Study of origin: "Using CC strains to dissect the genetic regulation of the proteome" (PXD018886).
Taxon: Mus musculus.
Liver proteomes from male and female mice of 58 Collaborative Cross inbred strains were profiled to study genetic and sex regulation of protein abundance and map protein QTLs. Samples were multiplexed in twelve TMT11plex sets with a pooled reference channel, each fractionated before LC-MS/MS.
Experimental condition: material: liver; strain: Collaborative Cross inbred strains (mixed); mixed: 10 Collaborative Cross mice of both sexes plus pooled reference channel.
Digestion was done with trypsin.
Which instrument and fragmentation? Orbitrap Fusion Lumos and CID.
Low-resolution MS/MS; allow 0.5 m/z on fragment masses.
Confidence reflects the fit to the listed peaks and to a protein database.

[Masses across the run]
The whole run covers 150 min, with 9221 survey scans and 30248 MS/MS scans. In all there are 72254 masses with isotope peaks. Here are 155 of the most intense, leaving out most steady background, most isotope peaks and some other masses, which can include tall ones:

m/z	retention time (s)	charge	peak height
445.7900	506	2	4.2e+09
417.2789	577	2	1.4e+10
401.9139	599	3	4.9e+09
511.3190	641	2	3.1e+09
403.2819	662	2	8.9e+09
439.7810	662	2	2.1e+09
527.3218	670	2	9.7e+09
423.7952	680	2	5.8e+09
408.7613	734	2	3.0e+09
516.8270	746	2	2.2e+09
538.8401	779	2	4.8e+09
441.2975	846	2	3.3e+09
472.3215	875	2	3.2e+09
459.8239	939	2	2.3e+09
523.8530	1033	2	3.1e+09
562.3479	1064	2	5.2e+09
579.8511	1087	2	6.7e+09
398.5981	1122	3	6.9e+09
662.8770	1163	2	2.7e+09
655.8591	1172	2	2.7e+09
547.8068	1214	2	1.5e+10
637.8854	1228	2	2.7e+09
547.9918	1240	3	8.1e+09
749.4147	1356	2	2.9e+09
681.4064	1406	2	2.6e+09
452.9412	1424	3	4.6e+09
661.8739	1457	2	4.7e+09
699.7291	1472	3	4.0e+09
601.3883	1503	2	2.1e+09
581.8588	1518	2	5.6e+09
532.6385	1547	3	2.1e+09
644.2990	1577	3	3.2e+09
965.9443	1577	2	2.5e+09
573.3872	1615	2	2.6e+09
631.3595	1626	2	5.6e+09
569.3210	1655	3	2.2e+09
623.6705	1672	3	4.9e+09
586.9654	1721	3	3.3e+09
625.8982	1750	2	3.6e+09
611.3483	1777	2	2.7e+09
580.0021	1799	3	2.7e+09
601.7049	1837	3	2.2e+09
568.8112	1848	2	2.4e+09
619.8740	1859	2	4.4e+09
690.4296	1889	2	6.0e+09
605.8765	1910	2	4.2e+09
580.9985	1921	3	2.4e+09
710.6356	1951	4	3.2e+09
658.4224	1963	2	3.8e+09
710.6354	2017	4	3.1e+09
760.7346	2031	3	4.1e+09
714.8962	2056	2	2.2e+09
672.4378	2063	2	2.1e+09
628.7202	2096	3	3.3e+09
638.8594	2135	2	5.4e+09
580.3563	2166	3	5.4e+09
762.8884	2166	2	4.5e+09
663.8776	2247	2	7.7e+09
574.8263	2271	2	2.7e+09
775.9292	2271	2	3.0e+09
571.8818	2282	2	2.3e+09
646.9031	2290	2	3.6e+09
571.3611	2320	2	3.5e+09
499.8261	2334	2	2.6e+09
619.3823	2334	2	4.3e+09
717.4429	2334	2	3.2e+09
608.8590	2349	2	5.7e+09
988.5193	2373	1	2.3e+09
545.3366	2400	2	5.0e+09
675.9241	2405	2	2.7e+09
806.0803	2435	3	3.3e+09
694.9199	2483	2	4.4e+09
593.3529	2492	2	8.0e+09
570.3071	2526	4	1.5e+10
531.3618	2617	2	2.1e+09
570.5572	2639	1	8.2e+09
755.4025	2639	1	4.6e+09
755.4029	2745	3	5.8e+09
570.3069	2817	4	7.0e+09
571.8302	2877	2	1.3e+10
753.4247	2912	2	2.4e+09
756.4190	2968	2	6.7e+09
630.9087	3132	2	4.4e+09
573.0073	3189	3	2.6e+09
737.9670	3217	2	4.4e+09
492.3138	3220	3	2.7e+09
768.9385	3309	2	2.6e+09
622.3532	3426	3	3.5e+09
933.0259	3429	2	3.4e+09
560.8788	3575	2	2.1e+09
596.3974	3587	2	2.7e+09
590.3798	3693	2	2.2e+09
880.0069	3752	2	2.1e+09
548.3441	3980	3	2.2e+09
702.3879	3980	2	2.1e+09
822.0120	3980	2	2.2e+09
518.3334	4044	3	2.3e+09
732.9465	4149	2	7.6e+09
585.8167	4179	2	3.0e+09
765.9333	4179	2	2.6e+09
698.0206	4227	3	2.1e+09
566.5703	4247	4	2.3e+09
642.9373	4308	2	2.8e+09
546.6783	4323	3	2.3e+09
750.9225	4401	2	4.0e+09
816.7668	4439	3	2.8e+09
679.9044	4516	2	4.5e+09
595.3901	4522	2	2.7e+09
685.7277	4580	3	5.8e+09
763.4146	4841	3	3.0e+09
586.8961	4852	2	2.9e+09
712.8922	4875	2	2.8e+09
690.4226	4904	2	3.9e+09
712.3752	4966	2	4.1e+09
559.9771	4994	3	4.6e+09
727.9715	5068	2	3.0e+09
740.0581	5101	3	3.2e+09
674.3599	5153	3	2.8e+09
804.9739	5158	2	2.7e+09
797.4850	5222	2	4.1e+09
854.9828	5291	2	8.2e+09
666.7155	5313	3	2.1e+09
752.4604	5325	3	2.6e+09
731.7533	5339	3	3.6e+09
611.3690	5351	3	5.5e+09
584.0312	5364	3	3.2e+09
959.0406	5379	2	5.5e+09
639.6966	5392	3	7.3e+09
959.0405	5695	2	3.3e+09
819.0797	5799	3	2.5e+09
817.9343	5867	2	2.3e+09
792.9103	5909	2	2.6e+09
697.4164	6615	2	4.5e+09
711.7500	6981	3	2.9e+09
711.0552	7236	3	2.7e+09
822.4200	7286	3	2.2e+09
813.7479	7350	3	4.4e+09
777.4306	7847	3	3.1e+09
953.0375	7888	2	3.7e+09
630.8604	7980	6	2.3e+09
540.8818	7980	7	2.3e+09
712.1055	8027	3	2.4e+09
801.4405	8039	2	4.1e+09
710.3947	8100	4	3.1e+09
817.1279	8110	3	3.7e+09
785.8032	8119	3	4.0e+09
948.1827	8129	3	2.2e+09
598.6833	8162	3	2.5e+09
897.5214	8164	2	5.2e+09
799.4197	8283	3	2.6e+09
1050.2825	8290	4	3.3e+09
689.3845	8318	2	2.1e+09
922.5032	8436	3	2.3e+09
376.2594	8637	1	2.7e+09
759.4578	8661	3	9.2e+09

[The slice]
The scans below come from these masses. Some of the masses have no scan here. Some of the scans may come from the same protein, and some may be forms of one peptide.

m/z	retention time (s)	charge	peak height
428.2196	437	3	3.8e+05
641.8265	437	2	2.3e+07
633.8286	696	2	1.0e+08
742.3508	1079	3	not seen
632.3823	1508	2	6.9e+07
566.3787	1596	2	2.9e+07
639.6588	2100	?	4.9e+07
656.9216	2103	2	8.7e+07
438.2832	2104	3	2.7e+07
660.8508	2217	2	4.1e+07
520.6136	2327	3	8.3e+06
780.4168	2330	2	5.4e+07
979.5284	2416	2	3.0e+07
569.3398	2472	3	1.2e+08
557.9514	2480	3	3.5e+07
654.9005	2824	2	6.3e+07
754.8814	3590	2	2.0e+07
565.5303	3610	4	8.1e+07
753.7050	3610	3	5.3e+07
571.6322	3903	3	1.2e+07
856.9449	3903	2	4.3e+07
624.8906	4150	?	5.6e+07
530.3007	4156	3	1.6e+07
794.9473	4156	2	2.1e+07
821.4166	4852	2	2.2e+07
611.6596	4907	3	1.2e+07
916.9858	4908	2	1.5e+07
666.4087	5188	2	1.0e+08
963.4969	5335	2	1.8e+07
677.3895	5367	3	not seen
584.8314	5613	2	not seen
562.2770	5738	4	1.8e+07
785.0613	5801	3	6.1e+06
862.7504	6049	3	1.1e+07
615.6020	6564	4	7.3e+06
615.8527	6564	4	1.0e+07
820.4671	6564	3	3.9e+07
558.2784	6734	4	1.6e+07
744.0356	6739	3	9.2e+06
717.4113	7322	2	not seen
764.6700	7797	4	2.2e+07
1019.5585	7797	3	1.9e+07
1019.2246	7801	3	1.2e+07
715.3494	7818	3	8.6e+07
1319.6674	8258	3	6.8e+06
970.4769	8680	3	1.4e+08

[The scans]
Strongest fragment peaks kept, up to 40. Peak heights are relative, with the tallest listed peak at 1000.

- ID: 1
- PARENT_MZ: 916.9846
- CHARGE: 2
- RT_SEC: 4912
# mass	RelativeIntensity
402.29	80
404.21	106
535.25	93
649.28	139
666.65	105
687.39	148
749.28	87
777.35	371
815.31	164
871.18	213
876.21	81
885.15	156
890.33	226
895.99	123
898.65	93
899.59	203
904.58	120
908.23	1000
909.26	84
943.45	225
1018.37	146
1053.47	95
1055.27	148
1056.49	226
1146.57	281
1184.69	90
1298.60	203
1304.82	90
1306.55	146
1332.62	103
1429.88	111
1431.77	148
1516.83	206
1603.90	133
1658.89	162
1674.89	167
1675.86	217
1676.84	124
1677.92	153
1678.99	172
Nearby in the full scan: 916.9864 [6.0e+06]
Sequence: (tmt)-SSMNQLQQWVNLR (high)
Annotated peaks: {"402.29": "y3", "404.21": "b2", "535.25": "b3", "649.28": "b4", "687.39": "y5", "749.28": "a5", "777.35": "b5", "815.31": "y6", "890.33": "b6", "908.23": "p-H2O++", "943.45": "y7", "1018.37": "b7", "1056.49": "y8", "1146.57": "b8", "1184.69": "y9", "1298.60": "y10", "1332.62": "b9", "1429.88": "y11", "1431.77": "b10", "1516.83": "y12", "1658.89": "b12"}

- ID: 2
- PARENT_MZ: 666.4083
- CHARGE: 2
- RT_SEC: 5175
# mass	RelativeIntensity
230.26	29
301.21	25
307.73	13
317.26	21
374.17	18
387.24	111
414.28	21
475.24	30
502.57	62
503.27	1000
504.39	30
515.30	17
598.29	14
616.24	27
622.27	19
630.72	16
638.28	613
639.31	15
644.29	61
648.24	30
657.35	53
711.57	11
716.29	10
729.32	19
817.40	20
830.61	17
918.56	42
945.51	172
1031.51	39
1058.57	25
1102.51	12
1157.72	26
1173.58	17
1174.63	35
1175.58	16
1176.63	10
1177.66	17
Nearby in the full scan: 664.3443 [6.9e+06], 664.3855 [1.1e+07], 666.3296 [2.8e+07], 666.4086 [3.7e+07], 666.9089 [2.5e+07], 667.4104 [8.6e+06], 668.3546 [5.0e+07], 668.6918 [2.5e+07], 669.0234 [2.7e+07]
Sequence: (tmt)-ALTTITDLVR (high)
Annotated peaks: {"301.21": "b1", "387.24": "y3", "414.28": "b2", "515.30": "b3", "616.24": "b4", "657.35": "p-H2O++", "918.56": "y8", "945.51": "b7", "1031.51": "y9", "1058.57": "b8", "1157.72": "b9"}

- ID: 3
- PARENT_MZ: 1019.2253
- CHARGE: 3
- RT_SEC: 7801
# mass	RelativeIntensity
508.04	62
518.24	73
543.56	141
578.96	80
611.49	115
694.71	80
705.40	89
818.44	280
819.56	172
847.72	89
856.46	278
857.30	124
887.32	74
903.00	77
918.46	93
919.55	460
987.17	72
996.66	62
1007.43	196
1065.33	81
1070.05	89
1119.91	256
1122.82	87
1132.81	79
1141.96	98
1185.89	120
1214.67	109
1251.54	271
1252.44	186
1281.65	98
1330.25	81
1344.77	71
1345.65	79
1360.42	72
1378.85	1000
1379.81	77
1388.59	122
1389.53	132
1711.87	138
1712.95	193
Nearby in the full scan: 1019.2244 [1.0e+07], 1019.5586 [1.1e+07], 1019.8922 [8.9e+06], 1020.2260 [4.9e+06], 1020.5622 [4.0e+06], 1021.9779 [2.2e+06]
Sequence: (tmt)-APPPLLPVAASTPILHGEFGSYPANGPR (fairly high)
Annotated peaks: {"508.04": "b8++", "543.56": "b9++", "578.96": "b10++", "611.49": "y6", "694.71": "y13++", "705.40": "b5", "818.44": "b6", "819.56": "b6 isotope", "856.46": "y16++", "903.00": "b16++", "918.46": "y9", "919.55": "y27+++", "987.17": "b18-H2O++", "996.66": "b8-H2O", "1070.05": "b19++", "1119.91": "y22++", "1132.81": "b21-H2O++", "1141.96": "b21++", "1251.54": "y12", "1252.44": "y12 isotope", "1281.65": "y25++", "1344.77": "b12", "1388.59": "y13", "1389.53": "y13 isotope", "1711.87": "y16"}

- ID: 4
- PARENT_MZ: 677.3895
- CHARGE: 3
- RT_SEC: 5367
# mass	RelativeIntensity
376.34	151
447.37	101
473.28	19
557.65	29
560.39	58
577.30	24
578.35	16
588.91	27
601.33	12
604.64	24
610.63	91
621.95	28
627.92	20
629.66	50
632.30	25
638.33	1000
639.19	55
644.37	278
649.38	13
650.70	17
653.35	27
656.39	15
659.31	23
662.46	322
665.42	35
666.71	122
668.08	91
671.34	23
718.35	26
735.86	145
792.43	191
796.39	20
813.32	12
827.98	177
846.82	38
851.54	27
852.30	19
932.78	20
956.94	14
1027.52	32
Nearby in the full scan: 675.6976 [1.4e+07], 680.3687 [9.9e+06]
Sequence: (tmt)-QDQVLDVSGADILAK(tmt) (fairly high)
Annotated peaks: {"376.34": "y1", "447.37": "y2", "473.28": "b2", "560.39": "y3", "577.30": "b9-H2O++", "601.33": "b3", "621.95": "b10++", "735.86": "b12++", "792.43": "b13++", "796.39": "b5-NH3", "827.98": "b14++ or y14-H2O++", "1027.52": "b7"}

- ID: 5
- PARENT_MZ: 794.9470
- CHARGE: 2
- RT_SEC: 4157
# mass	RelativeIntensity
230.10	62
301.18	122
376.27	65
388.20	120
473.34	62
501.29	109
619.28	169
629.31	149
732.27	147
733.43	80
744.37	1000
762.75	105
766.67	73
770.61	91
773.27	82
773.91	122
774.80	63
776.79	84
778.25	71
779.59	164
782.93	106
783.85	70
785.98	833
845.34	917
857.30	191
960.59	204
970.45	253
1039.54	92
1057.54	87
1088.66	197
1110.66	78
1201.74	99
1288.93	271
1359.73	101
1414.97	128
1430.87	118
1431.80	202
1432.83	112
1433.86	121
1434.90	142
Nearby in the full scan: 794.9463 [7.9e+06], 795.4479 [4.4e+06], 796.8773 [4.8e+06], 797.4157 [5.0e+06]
Sequence: (tmt)-ASLQN(deam)LLSASQAR (high)
Annotated peaks: {"301.18": "b1", "388.20": "b2", "473.34": "a3", "501.29": "b3", "619.28": "y6", "629.31": "b4", "732.27": "y7", "733.43": "y7 isotope", "744.37": "b5", "785.98": "p-H2O++", "845.34": "y8", "857.30": "b6", "960.59": "y9", "970.45": "b7", "1039.54": "b8-H2O", "1057.54": "b8", "1088.66": "y10", "1110.66": "b9-H2O", "1201.74": "y11", "1414.97": "b12"}

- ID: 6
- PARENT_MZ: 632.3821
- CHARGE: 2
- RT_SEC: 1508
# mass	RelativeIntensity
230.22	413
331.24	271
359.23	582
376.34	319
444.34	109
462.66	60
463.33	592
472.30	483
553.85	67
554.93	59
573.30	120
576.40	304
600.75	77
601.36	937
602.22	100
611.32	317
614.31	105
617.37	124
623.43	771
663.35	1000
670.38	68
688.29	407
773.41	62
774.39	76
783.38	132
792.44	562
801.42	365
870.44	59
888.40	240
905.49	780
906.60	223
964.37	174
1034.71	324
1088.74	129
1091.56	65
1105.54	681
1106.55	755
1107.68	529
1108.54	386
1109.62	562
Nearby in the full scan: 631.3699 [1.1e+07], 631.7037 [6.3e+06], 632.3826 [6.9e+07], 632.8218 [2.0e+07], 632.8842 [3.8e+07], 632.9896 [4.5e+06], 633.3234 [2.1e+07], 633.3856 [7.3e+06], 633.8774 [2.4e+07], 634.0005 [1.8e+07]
Sequence: (tmt)-ELESLSK(tmt) (high)
Annotated peaks: {"331.24": "a1", "359.23": "b1", "376.34": "y1", "444.34": "a2", "463.33": "y2", "472.30": "b2", "573.30": "a3", "576.40": "y3", "601.36": "b3", "602.22": "b3 isotope", "623.43": "p-H2O++", "663.35": "y4", "670.38": "b4-H2O", "688.29": "b4", "773.41": "a5", "774.39": "y5-H2O", "783.38": "b5-H2O", "792.44": "y5", "801.42": "b5", "870.44": "b6-H2O", "888.40": "b6", "905.49": "y6", "906.60": "y6 isotope"}

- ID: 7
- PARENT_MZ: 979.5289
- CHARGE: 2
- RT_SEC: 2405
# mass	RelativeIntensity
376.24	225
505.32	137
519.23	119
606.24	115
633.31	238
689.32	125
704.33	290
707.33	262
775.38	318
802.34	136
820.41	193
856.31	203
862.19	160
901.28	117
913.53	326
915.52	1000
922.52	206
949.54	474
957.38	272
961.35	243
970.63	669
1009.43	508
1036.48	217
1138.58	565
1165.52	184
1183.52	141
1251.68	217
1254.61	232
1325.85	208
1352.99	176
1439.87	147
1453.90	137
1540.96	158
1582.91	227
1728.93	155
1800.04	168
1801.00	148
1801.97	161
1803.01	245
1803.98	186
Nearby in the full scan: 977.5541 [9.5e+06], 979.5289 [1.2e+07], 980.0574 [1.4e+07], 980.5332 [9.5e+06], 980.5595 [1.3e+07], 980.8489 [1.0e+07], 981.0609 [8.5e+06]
Sequence: (tmt)-STTSTIESFAAQEK(tmt) (high)
Annotated peaks: {"376.24": "y1", "505.32": "y2", "519.23": "b3", "606.24": "b4", "633.31": "y3", "689.32": "b5-H2O", "704.33": "y4", "707.33": "b5", "775.38": "y5", "802.34": "b6-H2O", "820.41": "b6", "922.52": "y6", "949.54": "b7", "970.63": "p-H2O++", "1009.43": "y7", "1036.48": "b8", "1138.58": "y8", "1165.52": "b9-H2O", "1183.52": "b9", "1251.68": "y9", "1254.61": "b10", "1439.87": "y11", "1540.96": "y12"}

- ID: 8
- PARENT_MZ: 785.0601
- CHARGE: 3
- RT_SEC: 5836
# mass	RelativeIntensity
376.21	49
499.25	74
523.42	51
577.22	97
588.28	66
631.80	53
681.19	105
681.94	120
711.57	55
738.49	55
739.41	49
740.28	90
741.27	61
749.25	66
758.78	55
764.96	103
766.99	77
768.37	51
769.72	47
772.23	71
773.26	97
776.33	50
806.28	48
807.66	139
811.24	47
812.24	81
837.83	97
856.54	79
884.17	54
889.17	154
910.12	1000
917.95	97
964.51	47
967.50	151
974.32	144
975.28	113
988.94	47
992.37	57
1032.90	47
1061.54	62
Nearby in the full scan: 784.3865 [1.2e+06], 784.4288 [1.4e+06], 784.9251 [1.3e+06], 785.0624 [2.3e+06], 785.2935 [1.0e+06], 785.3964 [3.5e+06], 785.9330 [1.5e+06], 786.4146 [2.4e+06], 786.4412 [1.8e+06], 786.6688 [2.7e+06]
Sequence: (tmt)-ISGTAFSVGSGSVYAYGVMDR (fairly high)
Annotated peaks: {"577.22": "y5", "588.28": "b4", "631.80": "b12-H2O++", "681.19": "y13++", "740.28": "y6", "806.28": "b6", "807.66": "b15++", "811.24": "y7", "889.17": "b16++", "917.95": "b17++", "964.51": "a8", "974.32": "y8", "975.28": "y8 isotope", "992.37": "b8"}

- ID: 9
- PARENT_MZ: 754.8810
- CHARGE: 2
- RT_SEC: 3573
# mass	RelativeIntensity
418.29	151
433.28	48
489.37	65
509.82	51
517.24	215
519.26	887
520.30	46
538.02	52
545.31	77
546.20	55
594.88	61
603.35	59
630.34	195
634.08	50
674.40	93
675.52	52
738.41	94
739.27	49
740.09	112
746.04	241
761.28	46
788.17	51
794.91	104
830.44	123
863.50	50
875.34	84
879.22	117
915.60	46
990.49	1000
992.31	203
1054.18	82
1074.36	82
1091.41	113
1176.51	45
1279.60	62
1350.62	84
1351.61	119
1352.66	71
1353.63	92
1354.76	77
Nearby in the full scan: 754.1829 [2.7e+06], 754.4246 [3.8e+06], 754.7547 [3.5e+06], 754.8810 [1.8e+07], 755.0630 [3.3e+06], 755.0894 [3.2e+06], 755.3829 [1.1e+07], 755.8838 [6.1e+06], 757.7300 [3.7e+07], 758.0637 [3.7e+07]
Sequence: (tmt)-GMVLMNDWSAR (high)
Annotated peaks: {"418.29": "b2", "489.37": "a3", "517.24": "b3", "519.26": "y4", "520.30": "y4 isotope", "630.34": "b4", "634.08": "y5", "746.04": "p-H2O++", "761.28": "b5", "875.34": "b6", "879.22": "y7", "990.49": "b7", "992.31": "y8", "1074.36": "y9-NH3", "1091.41": "y9", "1176.51": "b8"}

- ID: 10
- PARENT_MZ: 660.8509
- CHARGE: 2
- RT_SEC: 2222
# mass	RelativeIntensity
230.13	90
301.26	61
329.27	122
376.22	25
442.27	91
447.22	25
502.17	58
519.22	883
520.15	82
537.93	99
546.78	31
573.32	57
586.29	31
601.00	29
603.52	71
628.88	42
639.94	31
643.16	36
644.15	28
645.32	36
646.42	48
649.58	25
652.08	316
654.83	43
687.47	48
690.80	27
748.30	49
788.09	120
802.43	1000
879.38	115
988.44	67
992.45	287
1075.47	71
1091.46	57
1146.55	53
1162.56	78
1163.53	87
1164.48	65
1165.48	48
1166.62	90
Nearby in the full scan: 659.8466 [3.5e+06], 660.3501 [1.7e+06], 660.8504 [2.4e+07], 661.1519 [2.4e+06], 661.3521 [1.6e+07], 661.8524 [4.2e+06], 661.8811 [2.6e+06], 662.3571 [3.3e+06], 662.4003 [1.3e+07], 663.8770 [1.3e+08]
Relative to scan 9, the neutral mass is about 188.06 Da lighter. Recurring here: scan 9's y4, y7 and y8. Moved by the same mass: that scan's b3 to 329.27 (b1 here), b4 to 442.27 (b2 here), b5 to 573.32 (b3 here), b6 to 687.47 (b4 here), b7 to 802.43 (b5 here).
Sequence: (tmt)-VLMNDWSAR (high)
Annotated peaks: {"301.26": "a1", "329.27": "b1", "442.27": "b2", "502.17": "y4-NH3", "519.22": "y4", "520.15": "y4 isotope", "573.32": "b3", "652.08": "p-H2O++", "687.47": "b4", "748.30": "y6", "802.43": "b5", "879.38": "y7", "988.44": "b6", "992.45": "y8", "1075.47": "b7", "1146.55": "b8"}

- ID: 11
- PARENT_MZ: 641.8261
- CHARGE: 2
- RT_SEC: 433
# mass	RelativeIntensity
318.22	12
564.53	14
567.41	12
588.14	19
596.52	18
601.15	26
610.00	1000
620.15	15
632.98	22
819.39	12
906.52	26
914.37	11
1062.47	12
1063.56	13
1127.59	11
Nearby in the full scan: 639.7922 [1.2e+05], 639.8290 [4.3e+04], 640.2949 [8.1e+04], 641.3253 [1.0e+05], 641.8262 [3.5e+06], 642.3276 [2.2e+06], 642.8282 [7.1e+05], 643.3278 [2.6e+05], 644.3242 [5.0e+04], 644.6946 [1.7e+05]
Sequence: (tmt)-M(ox)SQAATIC(cam)R (fairly high)
Annotated peaks: {"632.98": "p-H2O++", "906.52": "y8"}

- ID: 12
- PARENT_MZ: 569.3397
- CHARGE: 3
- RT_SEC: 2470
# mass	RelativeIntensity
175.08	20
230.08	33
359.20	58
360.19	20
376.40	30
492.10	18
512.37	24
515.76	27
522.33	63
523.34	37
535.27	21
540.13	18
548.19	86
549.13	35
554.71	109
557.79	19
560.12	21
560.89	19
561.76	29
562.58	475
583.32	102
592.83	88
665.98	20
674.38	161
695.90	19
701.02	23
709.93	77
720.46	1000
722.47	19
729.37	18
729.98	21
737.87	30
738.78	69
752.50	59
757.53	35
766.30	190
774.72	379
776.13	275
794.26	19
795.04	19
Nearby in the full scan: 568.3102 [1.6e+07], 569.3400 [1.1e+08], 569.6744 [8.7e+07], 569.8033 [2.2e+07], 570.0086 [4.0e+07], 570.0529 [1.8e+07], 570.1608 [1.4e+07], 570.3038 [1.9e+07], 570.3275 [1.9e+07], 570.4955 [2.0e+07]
Sequence: (tmt)-EYPFK(tmt)PPTLR (high)
Annotated peaks: {"359.20": "b1", "360.19": "b1 isotope", "522.33": "b2", "562.58": "b5++", "583.32": "y5", "592.83": "y8++", "674.38": "y9++", "701.02": "b8-H2O++", "709.93": "b8++", "757.53": "b9-H2O++", "766.30": "b4"}

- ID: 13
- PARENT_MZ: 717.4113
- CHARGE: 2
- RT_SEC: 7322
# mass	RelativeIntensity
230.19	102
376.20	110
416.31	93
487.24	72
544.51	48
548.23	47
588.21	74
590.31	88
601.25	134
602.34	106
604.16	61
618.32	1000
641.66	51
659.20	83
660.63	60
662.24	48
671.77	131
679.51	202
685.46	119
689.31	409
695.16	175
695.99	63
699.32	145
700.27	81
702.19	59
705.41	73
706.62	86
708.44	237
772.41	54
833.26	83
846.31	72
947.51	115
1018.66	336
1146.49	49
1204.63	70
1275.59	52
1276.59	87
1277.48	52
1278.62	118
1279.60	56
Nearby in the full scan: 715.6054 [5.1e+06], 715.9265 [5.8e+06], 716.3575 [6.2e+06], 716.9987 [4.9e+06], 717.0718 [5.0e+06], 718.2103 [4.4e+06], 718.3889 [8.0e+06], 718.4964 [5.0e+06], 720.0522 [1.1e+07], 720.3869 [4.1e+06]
Sequence: (tmt)-WATALTC(cam)LLR (high)
Annotated peaks: {"416.31": "b1", "487.24": "b2", "588.21": "b3", "659.20": "b4", "662.24": "y5", "708.44": "p-H2O++", "772.41": "b5", "846.31": "y7", "947.51": "y8", "1018.66": "y9", "1146.49": "b8"}

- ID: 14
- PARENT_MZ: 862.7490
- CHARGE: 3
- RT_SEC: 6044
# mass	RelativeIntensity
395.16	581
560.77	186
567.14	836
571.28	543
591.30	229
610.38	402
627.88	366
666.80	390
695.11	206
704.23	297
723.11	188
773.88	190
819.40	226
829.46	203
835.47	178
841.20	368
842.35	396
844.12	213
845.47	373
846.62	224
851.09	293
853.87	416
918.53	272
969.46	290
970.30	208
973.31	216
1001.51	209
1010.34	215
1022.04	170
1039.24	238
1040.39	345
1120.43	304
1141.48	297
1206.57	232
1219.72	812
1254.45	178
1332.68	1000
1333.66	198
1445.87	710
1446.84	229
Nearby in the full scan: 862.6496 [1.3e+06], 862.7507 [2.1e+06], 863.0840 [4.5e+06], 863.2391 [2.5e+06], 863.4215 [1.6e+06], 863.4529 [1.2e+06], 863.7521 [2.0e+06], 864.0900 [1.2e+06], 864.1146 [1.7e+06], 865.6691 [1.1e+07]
Sequence: (tmt)-TFLLDGDEVIITGHC(triox)QGDGYR (fairly high)
Annotated peaks: {"395.16": "y3", "560.77": "b8++", "567.14": "y5", "571.28": "y10++", "591.30": "b3", "610.38": "b9++", "627.88": "y11++", "666.80": "b10++", "695.11": "y6", "704.23": "b4", "773.88": "b12++", "819.40": "b5", "1001.51": "b16-H2O++", "1010.34": "b16++", "1039.24": "b17++", "1040.39": "y9", "1120.43": "b8", "1141.48": "y10", "1206.57": "b20++", "1219.72": "b9", "1254.45": "y11", "1332.68": "b10", "1333.66": "b10 isotope", "1445.87": "b11", "1446.84": "b11 isotope"}

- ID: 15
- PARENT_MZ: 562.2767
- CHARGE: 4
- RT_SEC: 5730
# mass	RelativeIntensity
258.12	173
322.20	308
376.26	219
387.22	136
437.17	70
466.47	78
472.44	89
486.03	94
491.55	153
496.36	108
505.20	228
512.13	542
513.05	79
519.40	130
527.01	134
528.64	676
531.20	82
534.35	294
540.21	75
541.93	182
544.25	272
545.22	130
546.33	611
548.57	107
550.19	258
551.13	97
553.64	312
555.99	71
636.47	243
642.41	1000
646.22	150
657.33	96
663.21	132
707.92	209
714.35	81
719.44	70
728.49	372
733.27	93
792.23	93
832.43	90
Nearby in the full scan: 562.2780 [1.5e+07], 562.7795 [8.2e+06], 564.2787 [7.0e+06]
Sequence: (tmt)-WDDSVTHTFHQLLDM(ox)R (high)
Annotated peaks: {"322.20": "y2", "437.17": "y3", "472.44": "y11+++", "486.03": "b10+++", "528.64": "b11+++", "531.20": "b2", "534.35": "y13+++", "550.19": "y4", "551.13": "y4 isotope", "642.41": "b14+++", "646.22": "b3", "657.33": "y10++", "663.21": "y5", "707.92": "y11++", "719.44": "b10-H2O++", "728.49": "b10++", "733.27": "b4", "832.43": "b5"}

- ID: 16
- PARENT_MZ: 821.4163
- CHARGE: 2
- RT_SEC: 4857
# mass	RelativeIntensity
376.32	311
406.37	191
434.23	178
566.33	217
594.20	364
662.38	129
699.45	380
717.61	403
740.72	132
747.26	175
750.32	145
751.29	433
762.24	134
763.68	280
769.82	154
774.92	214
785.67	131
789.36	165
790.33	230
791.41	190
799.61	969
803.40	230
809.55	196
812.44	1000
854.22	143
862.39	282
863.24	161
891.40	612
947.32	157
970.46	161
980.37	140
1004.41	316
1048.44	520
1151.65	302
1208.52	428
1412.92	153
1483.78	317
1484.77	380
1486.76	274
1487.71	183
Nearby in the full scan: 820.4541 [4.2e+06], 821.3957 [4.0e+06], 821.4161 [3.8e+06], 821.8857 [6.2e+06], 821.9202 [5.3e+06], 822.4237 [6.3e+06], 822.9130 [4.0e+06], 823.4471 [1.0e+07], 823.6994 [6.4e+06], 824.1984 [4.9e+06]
Sequence: (tmt)-GFC(cam)PAELFTNTR (high)
Annotated peaks: {"376.32": "y6++", "434.23": "b2", "566.33": "a3", "594.20": "b3", "751.29": "y6", "762.24": "b5", "812.44": "p-H2O++", "862.39": "y7-H2O", "863.24": "y7-H2O isotope", "891.40": "b6", "1004.41": "b7", "1048.44": "y9", "1151.65": "b8", "1208.52": "y10"}

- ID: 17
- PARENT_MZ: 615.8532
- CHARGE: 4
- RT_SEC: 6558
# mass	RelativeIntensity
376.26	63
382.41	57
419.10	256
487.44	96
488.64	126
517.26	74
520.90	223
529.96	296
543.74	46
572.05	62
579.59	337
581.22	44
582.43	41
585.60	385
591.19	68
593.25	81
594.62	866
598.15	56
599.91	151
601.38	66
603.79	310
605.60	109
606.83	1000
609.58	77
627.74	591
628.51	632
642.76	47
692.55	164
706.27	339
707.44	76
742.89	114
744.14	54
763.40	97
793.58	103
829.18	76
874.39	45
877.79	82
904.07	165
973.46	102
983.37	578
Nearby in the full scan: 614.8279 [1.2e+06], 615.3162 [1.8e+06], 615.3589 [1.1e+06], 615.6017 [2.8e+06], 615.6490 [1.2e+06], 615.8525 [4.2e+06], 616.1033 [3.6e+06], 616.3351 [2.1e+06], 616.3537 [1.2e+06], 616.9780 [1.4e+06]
Sequence: (tmt)-LSYLPATTEPALPIPGHSLPR with an M+1 precursor (high)
Annotated peaks: {"382.41": "y7++", "419.10": "y12+++", "487.44": "y9++", "543.74": "y10++", "579.59": "y11++", "585.60": "y17+++", "591.19": "y5-H2O", "593.25": "b3", "627.74": "y12++", "642.76": "b10-H2O++", "692.55": "y13++", "706.27": "b4", "707.44": "b4 isotope", "742.89": "y14++", "744.14": "b12++", "763.40": "y7", "793.58": "y15++", "829.18": "y16++", "874.39": "b6", "877.79": "y17++", "973.46": "y9"}

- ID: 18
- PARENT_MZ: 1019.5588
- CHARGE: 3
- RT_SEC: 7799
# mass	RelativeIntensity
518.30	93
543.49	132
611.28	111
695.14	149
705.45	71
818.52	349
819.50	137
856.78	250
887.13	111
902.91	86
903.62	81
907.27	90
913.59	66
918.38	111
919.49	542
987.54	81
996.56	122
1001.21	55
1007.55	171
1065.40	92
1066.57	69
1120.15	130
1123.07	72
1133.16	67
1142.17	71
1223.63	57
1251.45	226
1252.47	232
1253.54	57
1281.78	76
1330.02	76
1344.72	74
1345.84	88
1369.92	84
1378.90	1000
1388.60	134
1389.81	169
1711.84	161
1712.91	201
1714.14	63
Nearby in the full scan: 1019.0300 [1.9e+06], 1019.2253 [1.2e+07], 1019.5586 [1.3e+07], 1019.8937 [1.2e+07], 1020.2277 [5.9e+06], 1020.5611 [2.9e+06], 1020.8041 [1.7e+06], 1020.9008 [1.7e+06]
Sequence: (tmt)-APPPLLPVAASTPILHGEFGSYPANGPR with an M+1 precursor (medium) or (tmt)-APPPLLPVAASTPILHGEFGSYPAN(deam)GPR (very low)
Annotated peaks for the first candidate: {"543.49": "b9++", "611.28": "y6", "705.45": "b5", "818.52": "b6", "819.50": "b6 isotope", "856.78": "y16++", "887.13": "y26+++", "902.91": "b16++", "907.27": "y17++", "918.38": "y9", "919.49": "y27+++", "987.54": "b18-H2O++ or b18-NH3++", "996.56": "b8-H2O or b18++", "1065.40": "y10", "1066.57": "y10 isotope", "1251.45": "y12", "1330.02": "y26++", "1344.72": "b12", "1388.60": "y13", "1711.84": "y16", "1712.91": "y16 isotope"}

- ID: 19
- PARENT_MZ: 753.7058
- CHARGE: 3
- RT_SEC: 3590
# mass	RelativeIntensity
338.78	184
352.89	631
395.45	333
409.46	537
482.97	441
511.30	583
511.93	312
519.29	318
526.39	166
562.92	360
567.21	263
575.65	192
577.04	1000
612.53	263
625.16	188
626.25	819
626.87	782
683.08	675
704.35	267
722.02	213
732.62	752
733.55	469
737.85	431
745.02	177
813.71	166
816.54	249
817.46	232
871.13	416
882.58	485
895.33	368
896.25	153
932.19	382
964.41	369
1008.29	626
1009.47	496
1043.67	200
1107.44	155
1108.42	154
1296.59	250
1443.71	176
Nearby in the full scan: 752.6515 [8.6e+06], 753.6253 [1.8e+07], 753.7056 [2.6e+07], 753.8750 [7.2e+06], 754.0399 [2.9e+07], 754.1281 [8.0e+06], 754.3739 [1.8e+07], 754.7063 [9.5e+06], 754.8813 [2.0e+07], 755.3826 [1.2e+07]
Sequence: (tmt)-AHEHIFGMVLM(ox)NDWSAR (high)
Annotated peaks: {"352.89": "b4++", "409.46": "b5++", "482.97": "b6++", "511.30": "b7++", "519.29": "y4", "567.21": "b3", "577.04": "b8++", "626.25": "b9++", "683.08": "b10++", "704.35": "b4", "722.02": "y12++", "813.71": "b12++", "871.13": "b13++", "895.33": "y7", "896.25": "y7 isotope", "964.41": "b6", "1008.29": "y8", "1009.47": "y8 isotope", "1107.44": "y9"}

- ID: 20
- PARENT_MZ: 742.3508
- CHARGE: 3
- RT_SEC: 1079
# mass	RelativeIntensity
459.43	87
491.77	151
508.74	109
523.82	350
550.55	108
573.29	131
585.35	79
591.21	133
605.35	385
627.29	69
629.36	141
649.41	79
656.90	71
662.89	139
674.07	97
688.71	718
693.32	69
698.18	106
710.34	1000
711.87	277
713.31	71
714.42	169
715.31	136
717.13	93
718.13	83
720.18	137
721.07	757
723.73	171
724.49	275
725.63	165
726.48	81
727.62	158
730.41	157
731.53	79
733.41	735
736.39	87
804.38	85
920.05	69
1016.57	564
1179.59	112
Sequence: (tmt)-M(ox)AHAM(ox)NEYPDSC(cam)AVLVR (high)
Annotated peaks: {"459.43": "b6++", "508.74": "y9++", "523.82": "b7++", "585.35": "b3", "605.35": "b8++", "736.39": "p-H2O+++", "804.38": "y7", "920.05": "b14++", "1016.57": "y9", "1179.59": "y10"}

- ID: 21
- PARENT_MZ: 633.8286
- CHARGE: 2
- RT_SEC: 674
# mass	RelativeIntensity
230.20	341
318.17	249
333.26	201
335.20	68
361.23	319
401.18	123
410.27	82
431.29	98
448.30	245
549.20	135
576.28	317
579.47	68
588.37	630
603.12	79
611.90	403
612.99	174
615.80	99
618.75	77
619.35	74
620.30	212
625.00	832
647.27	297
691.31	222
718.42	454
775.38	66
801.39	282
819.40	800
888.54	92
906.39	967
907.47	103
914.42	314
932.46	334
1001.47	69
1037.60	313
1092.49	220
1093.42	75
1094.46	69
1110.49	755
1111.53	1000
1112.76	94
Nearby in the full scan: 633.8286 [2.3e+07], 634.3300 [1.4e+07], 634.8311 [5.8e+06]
Sequence: (tmt)-MSQAATIC(cam)R (high)
Annotated peaks: {"318.17": "y2-NH3", "333.26": "a1", "335.20": "y2", "361.23": "b1", "401.18": "y7-H2O++", "410.27": "y7++", "448.30": "y3 or b2", "549.20": "y4", "576.28": "b3", "603.12": "y5-NH3", "619.35": "a4", "620.30": "y5", "625.00": "p-H2O++", "647.27": "b4", "691.31": "y6", "718.42": "b5", "801.39": "b6-H2O or y7-H2O", "819.40": "y7", "906.39": "y8", "907.47": "y8 isotope", "914.42": "b7-H2O", "932.46": "b7", "1092.49": "b8", "1093.42": "b8 isotope"}

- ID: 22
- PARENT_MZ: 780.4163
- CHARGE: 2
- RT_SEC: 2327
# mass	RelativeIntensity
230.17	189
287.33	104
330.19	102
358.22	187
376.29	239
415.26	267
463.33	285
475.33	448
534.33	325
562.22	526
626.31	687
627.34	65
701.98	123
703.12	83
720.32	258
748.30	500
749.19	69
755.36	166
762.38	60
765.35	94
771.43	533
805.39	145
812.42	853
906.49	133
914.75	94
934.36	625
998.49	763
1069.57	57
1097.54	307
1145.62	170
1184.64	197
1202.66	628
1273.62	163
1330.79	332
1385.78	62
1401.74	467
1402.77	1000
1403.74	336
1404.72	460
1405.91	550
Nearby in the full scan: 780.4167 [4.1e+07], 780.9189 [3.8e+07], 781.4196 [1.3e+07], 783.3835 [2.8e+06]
Sequence: (tmt)-GAGFWGEYSK(tmt) (high)
Annotated peaks: {"287.33": "b1", "330.19": "a2", "358.22": "b2", "376.29": "y1", "415.26": "b3", "463.33": "y2", "534.33": "a4", "562.22": "b4", "626.31": "y3", "627.34": "y3 isotope", "720.32": "a5", "748.30": "b5", "749.19": "b5 isotope", "755.36": "y4", "771.43": "p-H2O++", "805.39": "b6", "812.42": "y5", "906.49": "a7", "934.36": "b7", "998.49": "y6", "1069.57": "a8", "1097.54": "b8", "1145.62": "y7", "1184.64": "b9 or y8-H2O", "1202.66": "y8", "1273.62": "y9"}

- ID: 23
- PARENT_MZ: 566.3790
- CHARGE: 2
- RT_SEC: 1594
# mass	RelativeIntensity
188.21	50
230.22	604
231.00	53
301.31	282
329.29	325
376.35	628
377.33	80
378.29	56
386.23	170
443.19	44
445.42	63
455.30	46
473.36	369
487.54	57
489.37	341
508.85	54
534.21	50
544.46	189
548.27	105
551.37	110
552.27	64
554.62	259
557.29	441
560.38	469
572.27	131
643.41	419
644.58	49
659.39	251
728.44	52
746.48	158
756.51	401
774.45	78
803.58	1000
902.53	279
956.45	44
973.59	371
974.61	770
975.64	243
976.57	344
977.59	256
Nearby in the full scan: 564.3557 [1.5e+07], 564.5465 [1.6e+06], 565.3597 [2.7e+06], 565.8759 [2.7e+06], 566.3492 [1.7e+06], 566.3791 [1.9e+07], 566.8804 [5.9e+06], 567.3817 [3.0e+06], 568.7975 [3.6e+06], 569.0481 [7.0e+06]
Sequence: (tmt)-VGSVAIK(tmt) (high)
Annotated peaks: {"301.31": "a1", "329.29": "b1", "376.35": "y1", "377.33": "y1 isotope", "386.23": "b2", "445.42": "a3", "455.30": "b3-H2O", "473.36": "b3", "489.37": "y2", "544.46": "a4", "557.29": "p-H2O++", "560.38": "y3", "572.27": "b4", "643.41": "b5", "644.58": "b5 isotope", "659.39": "y4", "746.48": "y5", "756.51": "b6", "803.58": "y6"}

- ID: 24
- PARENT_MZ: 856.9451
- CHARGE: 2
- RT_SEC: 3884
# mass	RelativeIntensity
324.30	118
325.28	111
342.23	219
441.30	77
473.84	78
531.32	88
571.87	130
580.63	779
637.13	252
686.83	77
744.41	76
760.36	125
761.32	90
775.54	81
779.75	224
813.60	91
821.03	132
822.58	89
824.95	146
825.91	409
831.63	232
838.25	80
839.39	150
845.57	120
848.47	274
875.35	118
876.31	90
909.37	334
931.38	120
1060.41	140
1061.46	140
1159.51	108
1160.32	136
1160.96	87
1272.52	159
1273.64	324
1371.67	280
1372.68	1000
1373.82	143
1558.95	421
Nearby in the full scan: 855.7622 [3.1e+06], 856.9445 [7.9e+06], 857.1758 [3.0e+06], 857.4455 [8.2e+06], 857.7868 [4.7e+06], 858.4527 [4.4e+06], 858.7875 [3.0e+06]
Sequence: (tmt)-QLSSDDANVLVWH (high)
Annotated peaks: {"342.23": "y2", "441.30": "y3", "760.36": "b5", "838.25": "y7", "875.35": "b6", "1060.41": "b8", "1159.51": "b9", "1272.52": "b10", "1371.67": "b11"}

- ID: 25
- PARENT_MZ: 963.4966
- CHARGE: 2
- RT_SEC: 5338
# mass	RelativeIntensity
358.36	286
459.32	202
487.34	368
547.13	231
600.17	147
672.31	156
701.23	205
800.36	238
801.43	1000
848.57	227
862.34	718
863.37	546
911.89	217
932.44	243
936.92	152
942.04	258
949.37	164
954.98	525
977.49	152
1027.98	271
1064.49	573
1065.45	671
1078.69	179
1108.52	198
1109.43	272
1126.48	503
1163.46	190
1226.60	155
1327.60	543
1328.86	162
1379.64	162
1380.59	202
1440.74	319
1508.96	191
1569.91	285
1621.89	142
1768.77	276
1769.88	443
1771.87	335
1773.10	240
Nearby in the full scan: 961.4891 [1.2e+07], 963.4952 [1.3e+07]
Sequence: (tmt)-QEITFTDVSEQLMR (high)
Annotated peaks: {"358.36": "b1", "459.32": "a2", "487.34": "b2", "547.13": "y4", "600.17": "b3", "701.23": "b4", "848.57": "b5", "862.34": "y7", "932.44": "b6-NH3", "949.37": "b6", "977.49": "y8", "1064.49": "b7", "1078.69": "y9", "1163.46": "b8", "1379.64": "b10"}

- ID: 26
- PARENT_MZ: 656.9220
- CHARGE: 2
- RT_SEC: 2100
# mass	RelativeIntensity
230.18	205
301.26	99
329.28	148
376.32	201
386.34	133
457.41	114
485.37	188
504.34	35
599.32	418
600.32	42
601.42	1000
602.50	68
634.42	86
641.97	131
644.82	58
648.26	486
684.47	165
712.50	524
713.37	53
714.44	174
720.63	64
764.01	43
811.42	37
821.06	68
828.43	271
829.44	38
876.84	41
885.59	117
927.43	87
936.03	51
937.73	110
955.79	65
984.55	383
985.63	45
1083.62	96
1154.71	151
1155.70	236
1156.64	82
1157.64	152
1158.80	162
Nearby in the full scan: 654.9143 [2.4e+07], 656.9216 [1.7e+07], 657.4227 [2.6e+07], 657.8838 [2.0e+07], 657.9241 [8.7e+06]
Sequence: (tmt)-VGVNLPQK(tmt) (high)
Annotated peaks: {"301.26": "a1", "329.28": "b1", "376.32": "y1", "386.34": "b2", "457.41": "a3", "485.37": "b3", "504.34": "y2", "599.32": "b4", "600.32": "b4 isotope", "601.42": "y3", "602.50": "y3 isotope", "648.26": "p-H2O++", "684.47": "a5", "712.50": "b5", "713.37": "b5 isotope", "714.44": "y4", "811.42": "y5-NH3", "828.43": "y5", "829.44": "y5 isotope", "927.43": "y6", "937.73": "b7", "984.55": "y7", "985.63": "y7 isotope"}

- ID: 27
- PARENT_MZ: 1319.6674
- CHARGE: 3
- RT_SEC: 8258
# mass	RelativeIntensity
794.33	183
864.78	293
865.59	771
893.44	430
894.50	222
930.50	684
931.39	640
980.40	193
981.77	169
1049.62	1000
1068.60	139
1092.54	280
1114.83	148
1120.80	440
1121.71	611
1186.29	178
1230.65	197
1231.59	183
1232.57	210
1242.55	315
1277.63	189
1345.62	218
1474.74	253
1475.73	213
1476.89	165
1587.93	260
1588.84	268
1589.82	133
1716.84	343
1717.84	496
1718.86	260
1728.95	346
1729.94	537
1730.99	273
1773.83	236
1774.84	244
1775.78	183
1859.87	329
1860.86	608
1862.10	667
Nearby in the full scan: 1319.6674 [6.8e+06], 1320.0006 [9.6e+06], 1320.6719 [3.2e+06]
Sequence: (tmt)-LDDQSEDEALELEGPLIMPGSGSIYSSPGLYSK(tmt) with an M+1 precursor (fairly high)
Annotated peaks: {"893.44": "y6", "894.50": "y6 isotope", "930.50": "y16++", "1092.54": "y19++", "1114.83": "b18++", "1120.80": "y20++", "1230.65": "y9", "1231.59": "y9 isotope", "1232.57": "b9", "1345.62": "b10", "1474.74": "b11", "1475.73": "b11 isotope", "1587.93": "b12", "1588.84": "b12 isotope", "1716.84": "b13", "1728.95": "y15", "1773.83": "b14", "1774.84": "b14 isotope", "1859.87": "y16"}

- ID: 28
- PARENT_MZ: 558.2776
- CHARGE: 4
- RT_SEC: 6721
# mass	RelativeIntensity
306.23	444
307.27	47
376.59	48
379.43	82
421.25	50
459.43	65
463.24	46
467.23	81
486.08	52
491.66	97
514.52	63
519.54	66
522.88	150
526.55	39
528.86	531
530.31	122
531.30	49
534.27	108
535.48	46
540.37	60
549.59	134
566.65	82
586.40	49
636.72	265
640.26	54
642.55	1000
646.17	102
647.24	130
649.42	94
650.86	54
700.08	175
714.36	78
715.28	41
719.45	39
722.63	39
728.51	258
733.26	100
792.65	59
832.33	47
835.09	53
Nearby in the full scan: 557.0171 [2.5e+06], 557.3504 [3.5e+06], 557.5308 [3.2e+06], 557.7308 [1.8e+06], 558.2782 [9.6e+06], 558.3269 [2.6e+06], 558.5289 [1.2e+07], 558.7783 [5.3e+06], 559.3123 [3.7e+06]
Against scan 15, this peptide measures about 16.00 Da lighter. Shared peaks include that scan's b3, b4, b5, b10++ and b14+++. Moved by the same mass, divided by the ion's charge: that scan's y2 to 306.23, y3 to 421.25, y4 to 534.27, y5 to 647.24, y10++ to 649.42.
Sequence: (tmt)-WDDSVTHTFHQLLDMR (high)
Annotated peaks: {"306.23": "y2", "421.25": "y3", "467.23": "y11+++ or b6++", "528.86": "b11+++ or y13+++", "530.31": "y8++", "534.27": "y4", "586.40": "b8++", "642.55": "b14+++", "646.17": "b3", "647.24": "y5", "649.42": "y10++", "700.08": "y11++", "728.51": "b10++", "733.26": "b4", "832.33": "b5"}

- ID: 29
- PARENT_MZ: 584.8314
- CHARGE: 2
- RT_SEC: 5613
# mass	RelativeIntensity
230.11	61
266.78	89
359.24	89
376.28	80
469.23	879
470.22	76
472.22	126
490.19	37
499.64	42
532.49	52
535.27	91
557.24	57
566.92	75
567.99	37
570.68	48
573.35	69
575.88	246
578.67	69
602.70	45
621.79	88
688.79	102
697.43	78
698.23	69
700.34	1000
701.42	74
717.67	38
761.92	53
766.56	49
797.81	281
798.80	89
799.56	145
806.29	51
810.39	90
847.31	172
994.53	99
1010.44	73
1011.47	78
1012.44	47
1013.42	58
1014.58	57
Sequence: (tmt)-ELIDFFR (fairly high)
Annotated peaks: {"359.24": "b1", "469.23": "y3", "470.22": "y3 isotope", "472.22": "b2", "575.88": "p-H2O++", "697.43": "y5", "700.34": "b4", "701.42": "b4 isotope", "810.39": "y6", "847.31": "b5", "994.53": "b6"}

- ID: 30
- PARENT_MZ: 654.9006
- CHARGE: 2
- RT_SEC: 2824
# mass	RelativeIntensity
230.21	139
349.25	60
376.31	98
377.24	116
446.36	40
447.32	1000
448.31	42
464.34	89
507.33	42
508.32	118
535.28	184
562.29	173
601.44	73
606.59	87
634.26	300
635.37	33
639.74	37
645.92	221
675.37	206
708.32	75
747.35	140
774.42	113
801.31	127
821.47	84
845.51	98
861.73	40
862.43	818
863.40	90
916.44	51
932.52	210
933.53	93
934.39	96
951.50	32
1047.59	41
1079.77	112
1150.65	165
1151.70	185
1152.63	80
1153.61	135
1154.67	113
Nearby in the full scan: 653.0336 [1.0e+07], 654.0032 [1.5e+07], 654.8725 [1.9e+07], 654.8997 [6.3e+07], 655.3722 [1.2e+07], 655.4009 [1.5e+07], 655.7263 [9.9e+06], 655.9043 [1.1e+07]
Sequence: (tmt)-FSAVIDAK(tmt) (high)
Annotated peaks: {"349.25": "a1", "376.31": "y1", "377.24": "b1", "446.36": "b2-H2O", "447.32": "y2", "448.31": "y2 isotope", "464.34": "b2", "507.33": "a3", "535.28": "b3", "562.29": "y3", "634.26": "b4", "635.37": "b4 isotope", "645.92": "p-H2O++", "675.37": "y4", "747.35": "b5", "774.42": "y5", "845.51": "y6", "862.43": "b6", "863.40": "b6 isotope", "916.44": "b7-NH3", "932.52": "y7", "933.53": "b7"}

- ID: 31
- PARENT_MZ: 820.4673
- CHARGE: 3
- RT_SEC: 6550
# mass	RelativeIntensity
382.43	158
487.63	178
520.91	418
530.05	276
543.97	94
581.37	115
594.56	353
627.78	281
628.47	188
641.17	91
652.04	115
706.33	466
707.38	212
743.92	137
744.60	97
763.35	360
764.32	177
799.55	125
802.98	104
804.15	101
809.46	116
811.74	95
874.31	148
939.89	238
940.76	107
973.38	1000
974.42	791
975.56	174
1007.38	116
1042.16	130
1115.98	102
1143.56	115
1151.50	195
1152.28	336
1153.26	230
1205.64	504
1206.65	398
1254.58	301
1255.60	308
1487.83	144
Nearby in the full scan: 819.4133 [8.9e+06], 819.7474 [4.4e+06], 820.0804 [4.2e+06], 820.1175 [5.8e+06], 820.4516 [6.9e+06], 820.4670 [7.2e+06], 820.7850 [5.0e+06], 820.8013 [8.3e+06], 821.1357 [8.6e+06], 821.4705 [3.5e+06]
Sequence: (tmt)-LSYLPATTEPALPIPGHSLPR (fairly high)
Annotated peaks: {"382.43": "y7++", "543.97": "y10++", "627.78": "y12++", "652.04": "b10++", "706.33": "b4", "707.38": "b4 isotope", "743.92": "b12++", "763.35": "y7", "764.32": "y7 isotope", "874.31": "b6", "973.38": "y9", "974.42": "y9 isotope", "1143.56": "b20++", "1205.64": "b9", "1206.65": "b9 isotope", "1254.58": "y12"}

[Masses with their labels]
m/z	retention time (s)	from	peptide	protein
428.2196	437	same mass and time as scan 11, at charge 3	(tmt)-M(ox)SQAATIC(cam)R	Fah
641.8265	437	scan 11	(tmt)-M(ox)SQAATIC(cam)R	Fah
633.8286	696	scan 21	(tmt)-MSQAATIC(cam)R	Fah
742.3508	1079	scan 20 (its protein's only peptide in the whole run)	(tmt)-M(ox)AHAM(ox)NEYPDSC(cam)AVLVR	Apip (rests on one peptide)
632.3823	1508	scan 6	(tmt)-ELESLSK(tmt)	Ube2l6
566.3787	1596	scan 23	(tmt)-VGSVAIK(tmt)	Smpd1
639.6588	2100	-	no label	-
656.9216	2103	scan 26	(tmt)-VGVNLPQK(tmt)	Pgk1 (or a close relative)
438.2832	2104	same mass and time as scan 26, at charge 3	(tmt)-VGVNLPQK(tmt)	Pgk1 (or a close relative)
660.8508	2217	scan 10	(tmt)-VLMNDWSAR	Fah
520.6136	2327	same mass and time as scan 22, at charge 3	(tmt)-GAGFWGEYSK(tmt)	Smpd1
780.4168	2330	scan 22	(tmt)-GAGFWGEYSK(tmt)	Smpd1
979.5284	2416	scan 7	(tmt)-STTSTIESFAAQEK(tmt)	Luc7l3
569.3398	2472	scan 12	(tmt)-EYPFK(tmt)PPTLR	Ube2l6
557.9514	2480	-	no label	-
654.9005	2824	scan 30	(tmt)-FSAVIDAK(tmt)	Aldh4a1
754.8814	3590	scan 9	(tmt)-GMVLMNDWSAR	Fah
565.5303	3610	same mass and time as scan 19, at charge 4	(tmt)-AHEHIFGMVLM(ox)NDWSAR	Fah
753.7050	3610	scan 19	(tmt)-AHEHIFGMVLM(ox)NDWSAR	Fah
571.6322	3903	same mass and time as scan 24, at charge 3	(tmt)-QLSSDDANVLVWH	Ube2l6
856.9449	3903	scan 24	(tmt)-QLSSDDANVLVWH	Ube2l6
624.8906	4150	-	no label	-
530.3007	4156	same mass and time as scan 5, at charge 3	(tmt)-ASLQN(deam)LLSASQAR	Fah
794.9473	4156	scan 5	(tmt)-ASLQN(deam)LLSASQAR	Fah
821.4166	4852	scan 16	(tmt)-GFC(cam)PAELFTNTR	Luc7l3
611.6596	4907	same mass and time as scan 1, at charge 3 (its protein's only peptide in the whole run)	(tmt)-SSMNQLQQWVNLR	Plekha6 (rests on one peptide)
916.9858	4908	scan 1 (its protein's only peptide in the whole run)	(tmt)-SSMNQLQQWVNLR	Plekha6 (rests on one peptide)
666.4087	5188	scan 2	(tmt)-ALTTITDLVR	Smpd1
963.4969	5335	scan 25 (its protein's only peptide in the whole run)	(tmt)-QEITFTDVSEQLMR	Znf148 (rests on one peptide)
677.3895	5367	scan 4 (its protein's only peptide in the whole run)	(tmt)-QDQVLDVSGADILAK(tmt)	Abhd6 (rests on one peptide)
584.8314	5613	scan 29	(tmt)-ELIDFFR	Aldh4a1 (or a close relative)
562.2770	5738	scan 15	(tmt)-WDDSVTHTFHQLLDM(ox)R	Mrpl38
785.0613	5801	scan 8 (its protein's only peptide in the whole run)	(tmt)-ISGTAFSVGSGSVYAYGVMDR	Psmb5 (rests on one peptide)
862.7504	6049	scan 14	(tmt)-TFLLDGDEVIITGHC(triox)QGDGYR	Fah
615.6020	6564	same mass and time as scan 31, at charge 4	(tmt)-LSYLPATTEPALPIPGHSLPR	Sphk2
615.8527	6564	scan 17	(tmt)-LSYLPATTEPALPIPGHSLPR with an M+1 precursor	Sphk2
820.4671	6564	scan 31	(tmt)-LSYLPATTEPALPIPGHSLPR	Sphk2
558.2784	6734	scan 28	(tmt)-WDDSVTHTFHQLLDMR	Mrpl38
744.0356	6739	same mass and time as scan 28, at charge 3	(tmt)-WDDSVTHTFHQLLDMR	Mrpl38
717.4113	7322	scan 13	(tmt)-WATALTC(cam)LLR	Sphk2
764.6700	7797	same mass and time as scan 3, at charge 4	(tmt)-APPPLLPVAASTPILHGEFGSYPANGPR	Sphk2
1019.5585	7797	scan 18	(tmt)-APPPLLPVAASTPILHGEFGSYPANGPR with an M+1 precursor (uncertain)	Sphk2
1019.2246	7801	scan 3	(tmt)-APPPLLPVAASTPILHGEFGSYPANGPR	Sphk2
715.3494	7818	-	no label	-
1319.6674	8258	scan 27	(tmt)-LDDQSEDEALELEGPLIMPGSGSIYSSPGLYSK(tmt) with an M+1 precursor	Fermt2
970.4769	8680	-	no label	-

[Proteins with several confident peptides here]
- Scans 2, 22 and 23: 3 peptides of Sphingomyelin phosphodiesterase (Smpd1, Q04519). These scans cover residues 110-116, 238-247 and 293-302 of its 627 residues.
- Scans 3, 13, 17, 18 and 31: 3 peptides of Sphingosine kinase 2 (Sphk2, Q9JIA7). These scans cover residues 2-29, 118-127 and 341-361 of its 617 residues.
- Scans 5, 9, 10, 11, 14, 19 and 21: 6 peptides of Fumarylacetoacetase (Fah, P35505). These scans cover residues 83-95, 221-237, 308-316 and 382-402 of its 419 residues.
- Scans 6, 12 and 24: 3 peptides of Ubiquitin/ISG15-conjugating enzyme E2 L6 (Ube2l6, Q9QZU9). These scans cover residues 10-16, 24-36 and 60-69 of its 153 residues.
- Scans 7 and 16: 2 peptides of Luc7-like protein 3 (Luc7l3, Q5SUF2). These scans cover residues 41-52 and 174-187 of its 432 residues.
- Scans 29 and 30: 2 peptides of Delta-1-pyrroline-5-carboxylate dehydrogenase, mitochondrial (Aldh4a1, Q8CHT0). These scans cover residues 164-170 and 387-394 of its 562 residues. 1 of the peptides could also come from a close relative.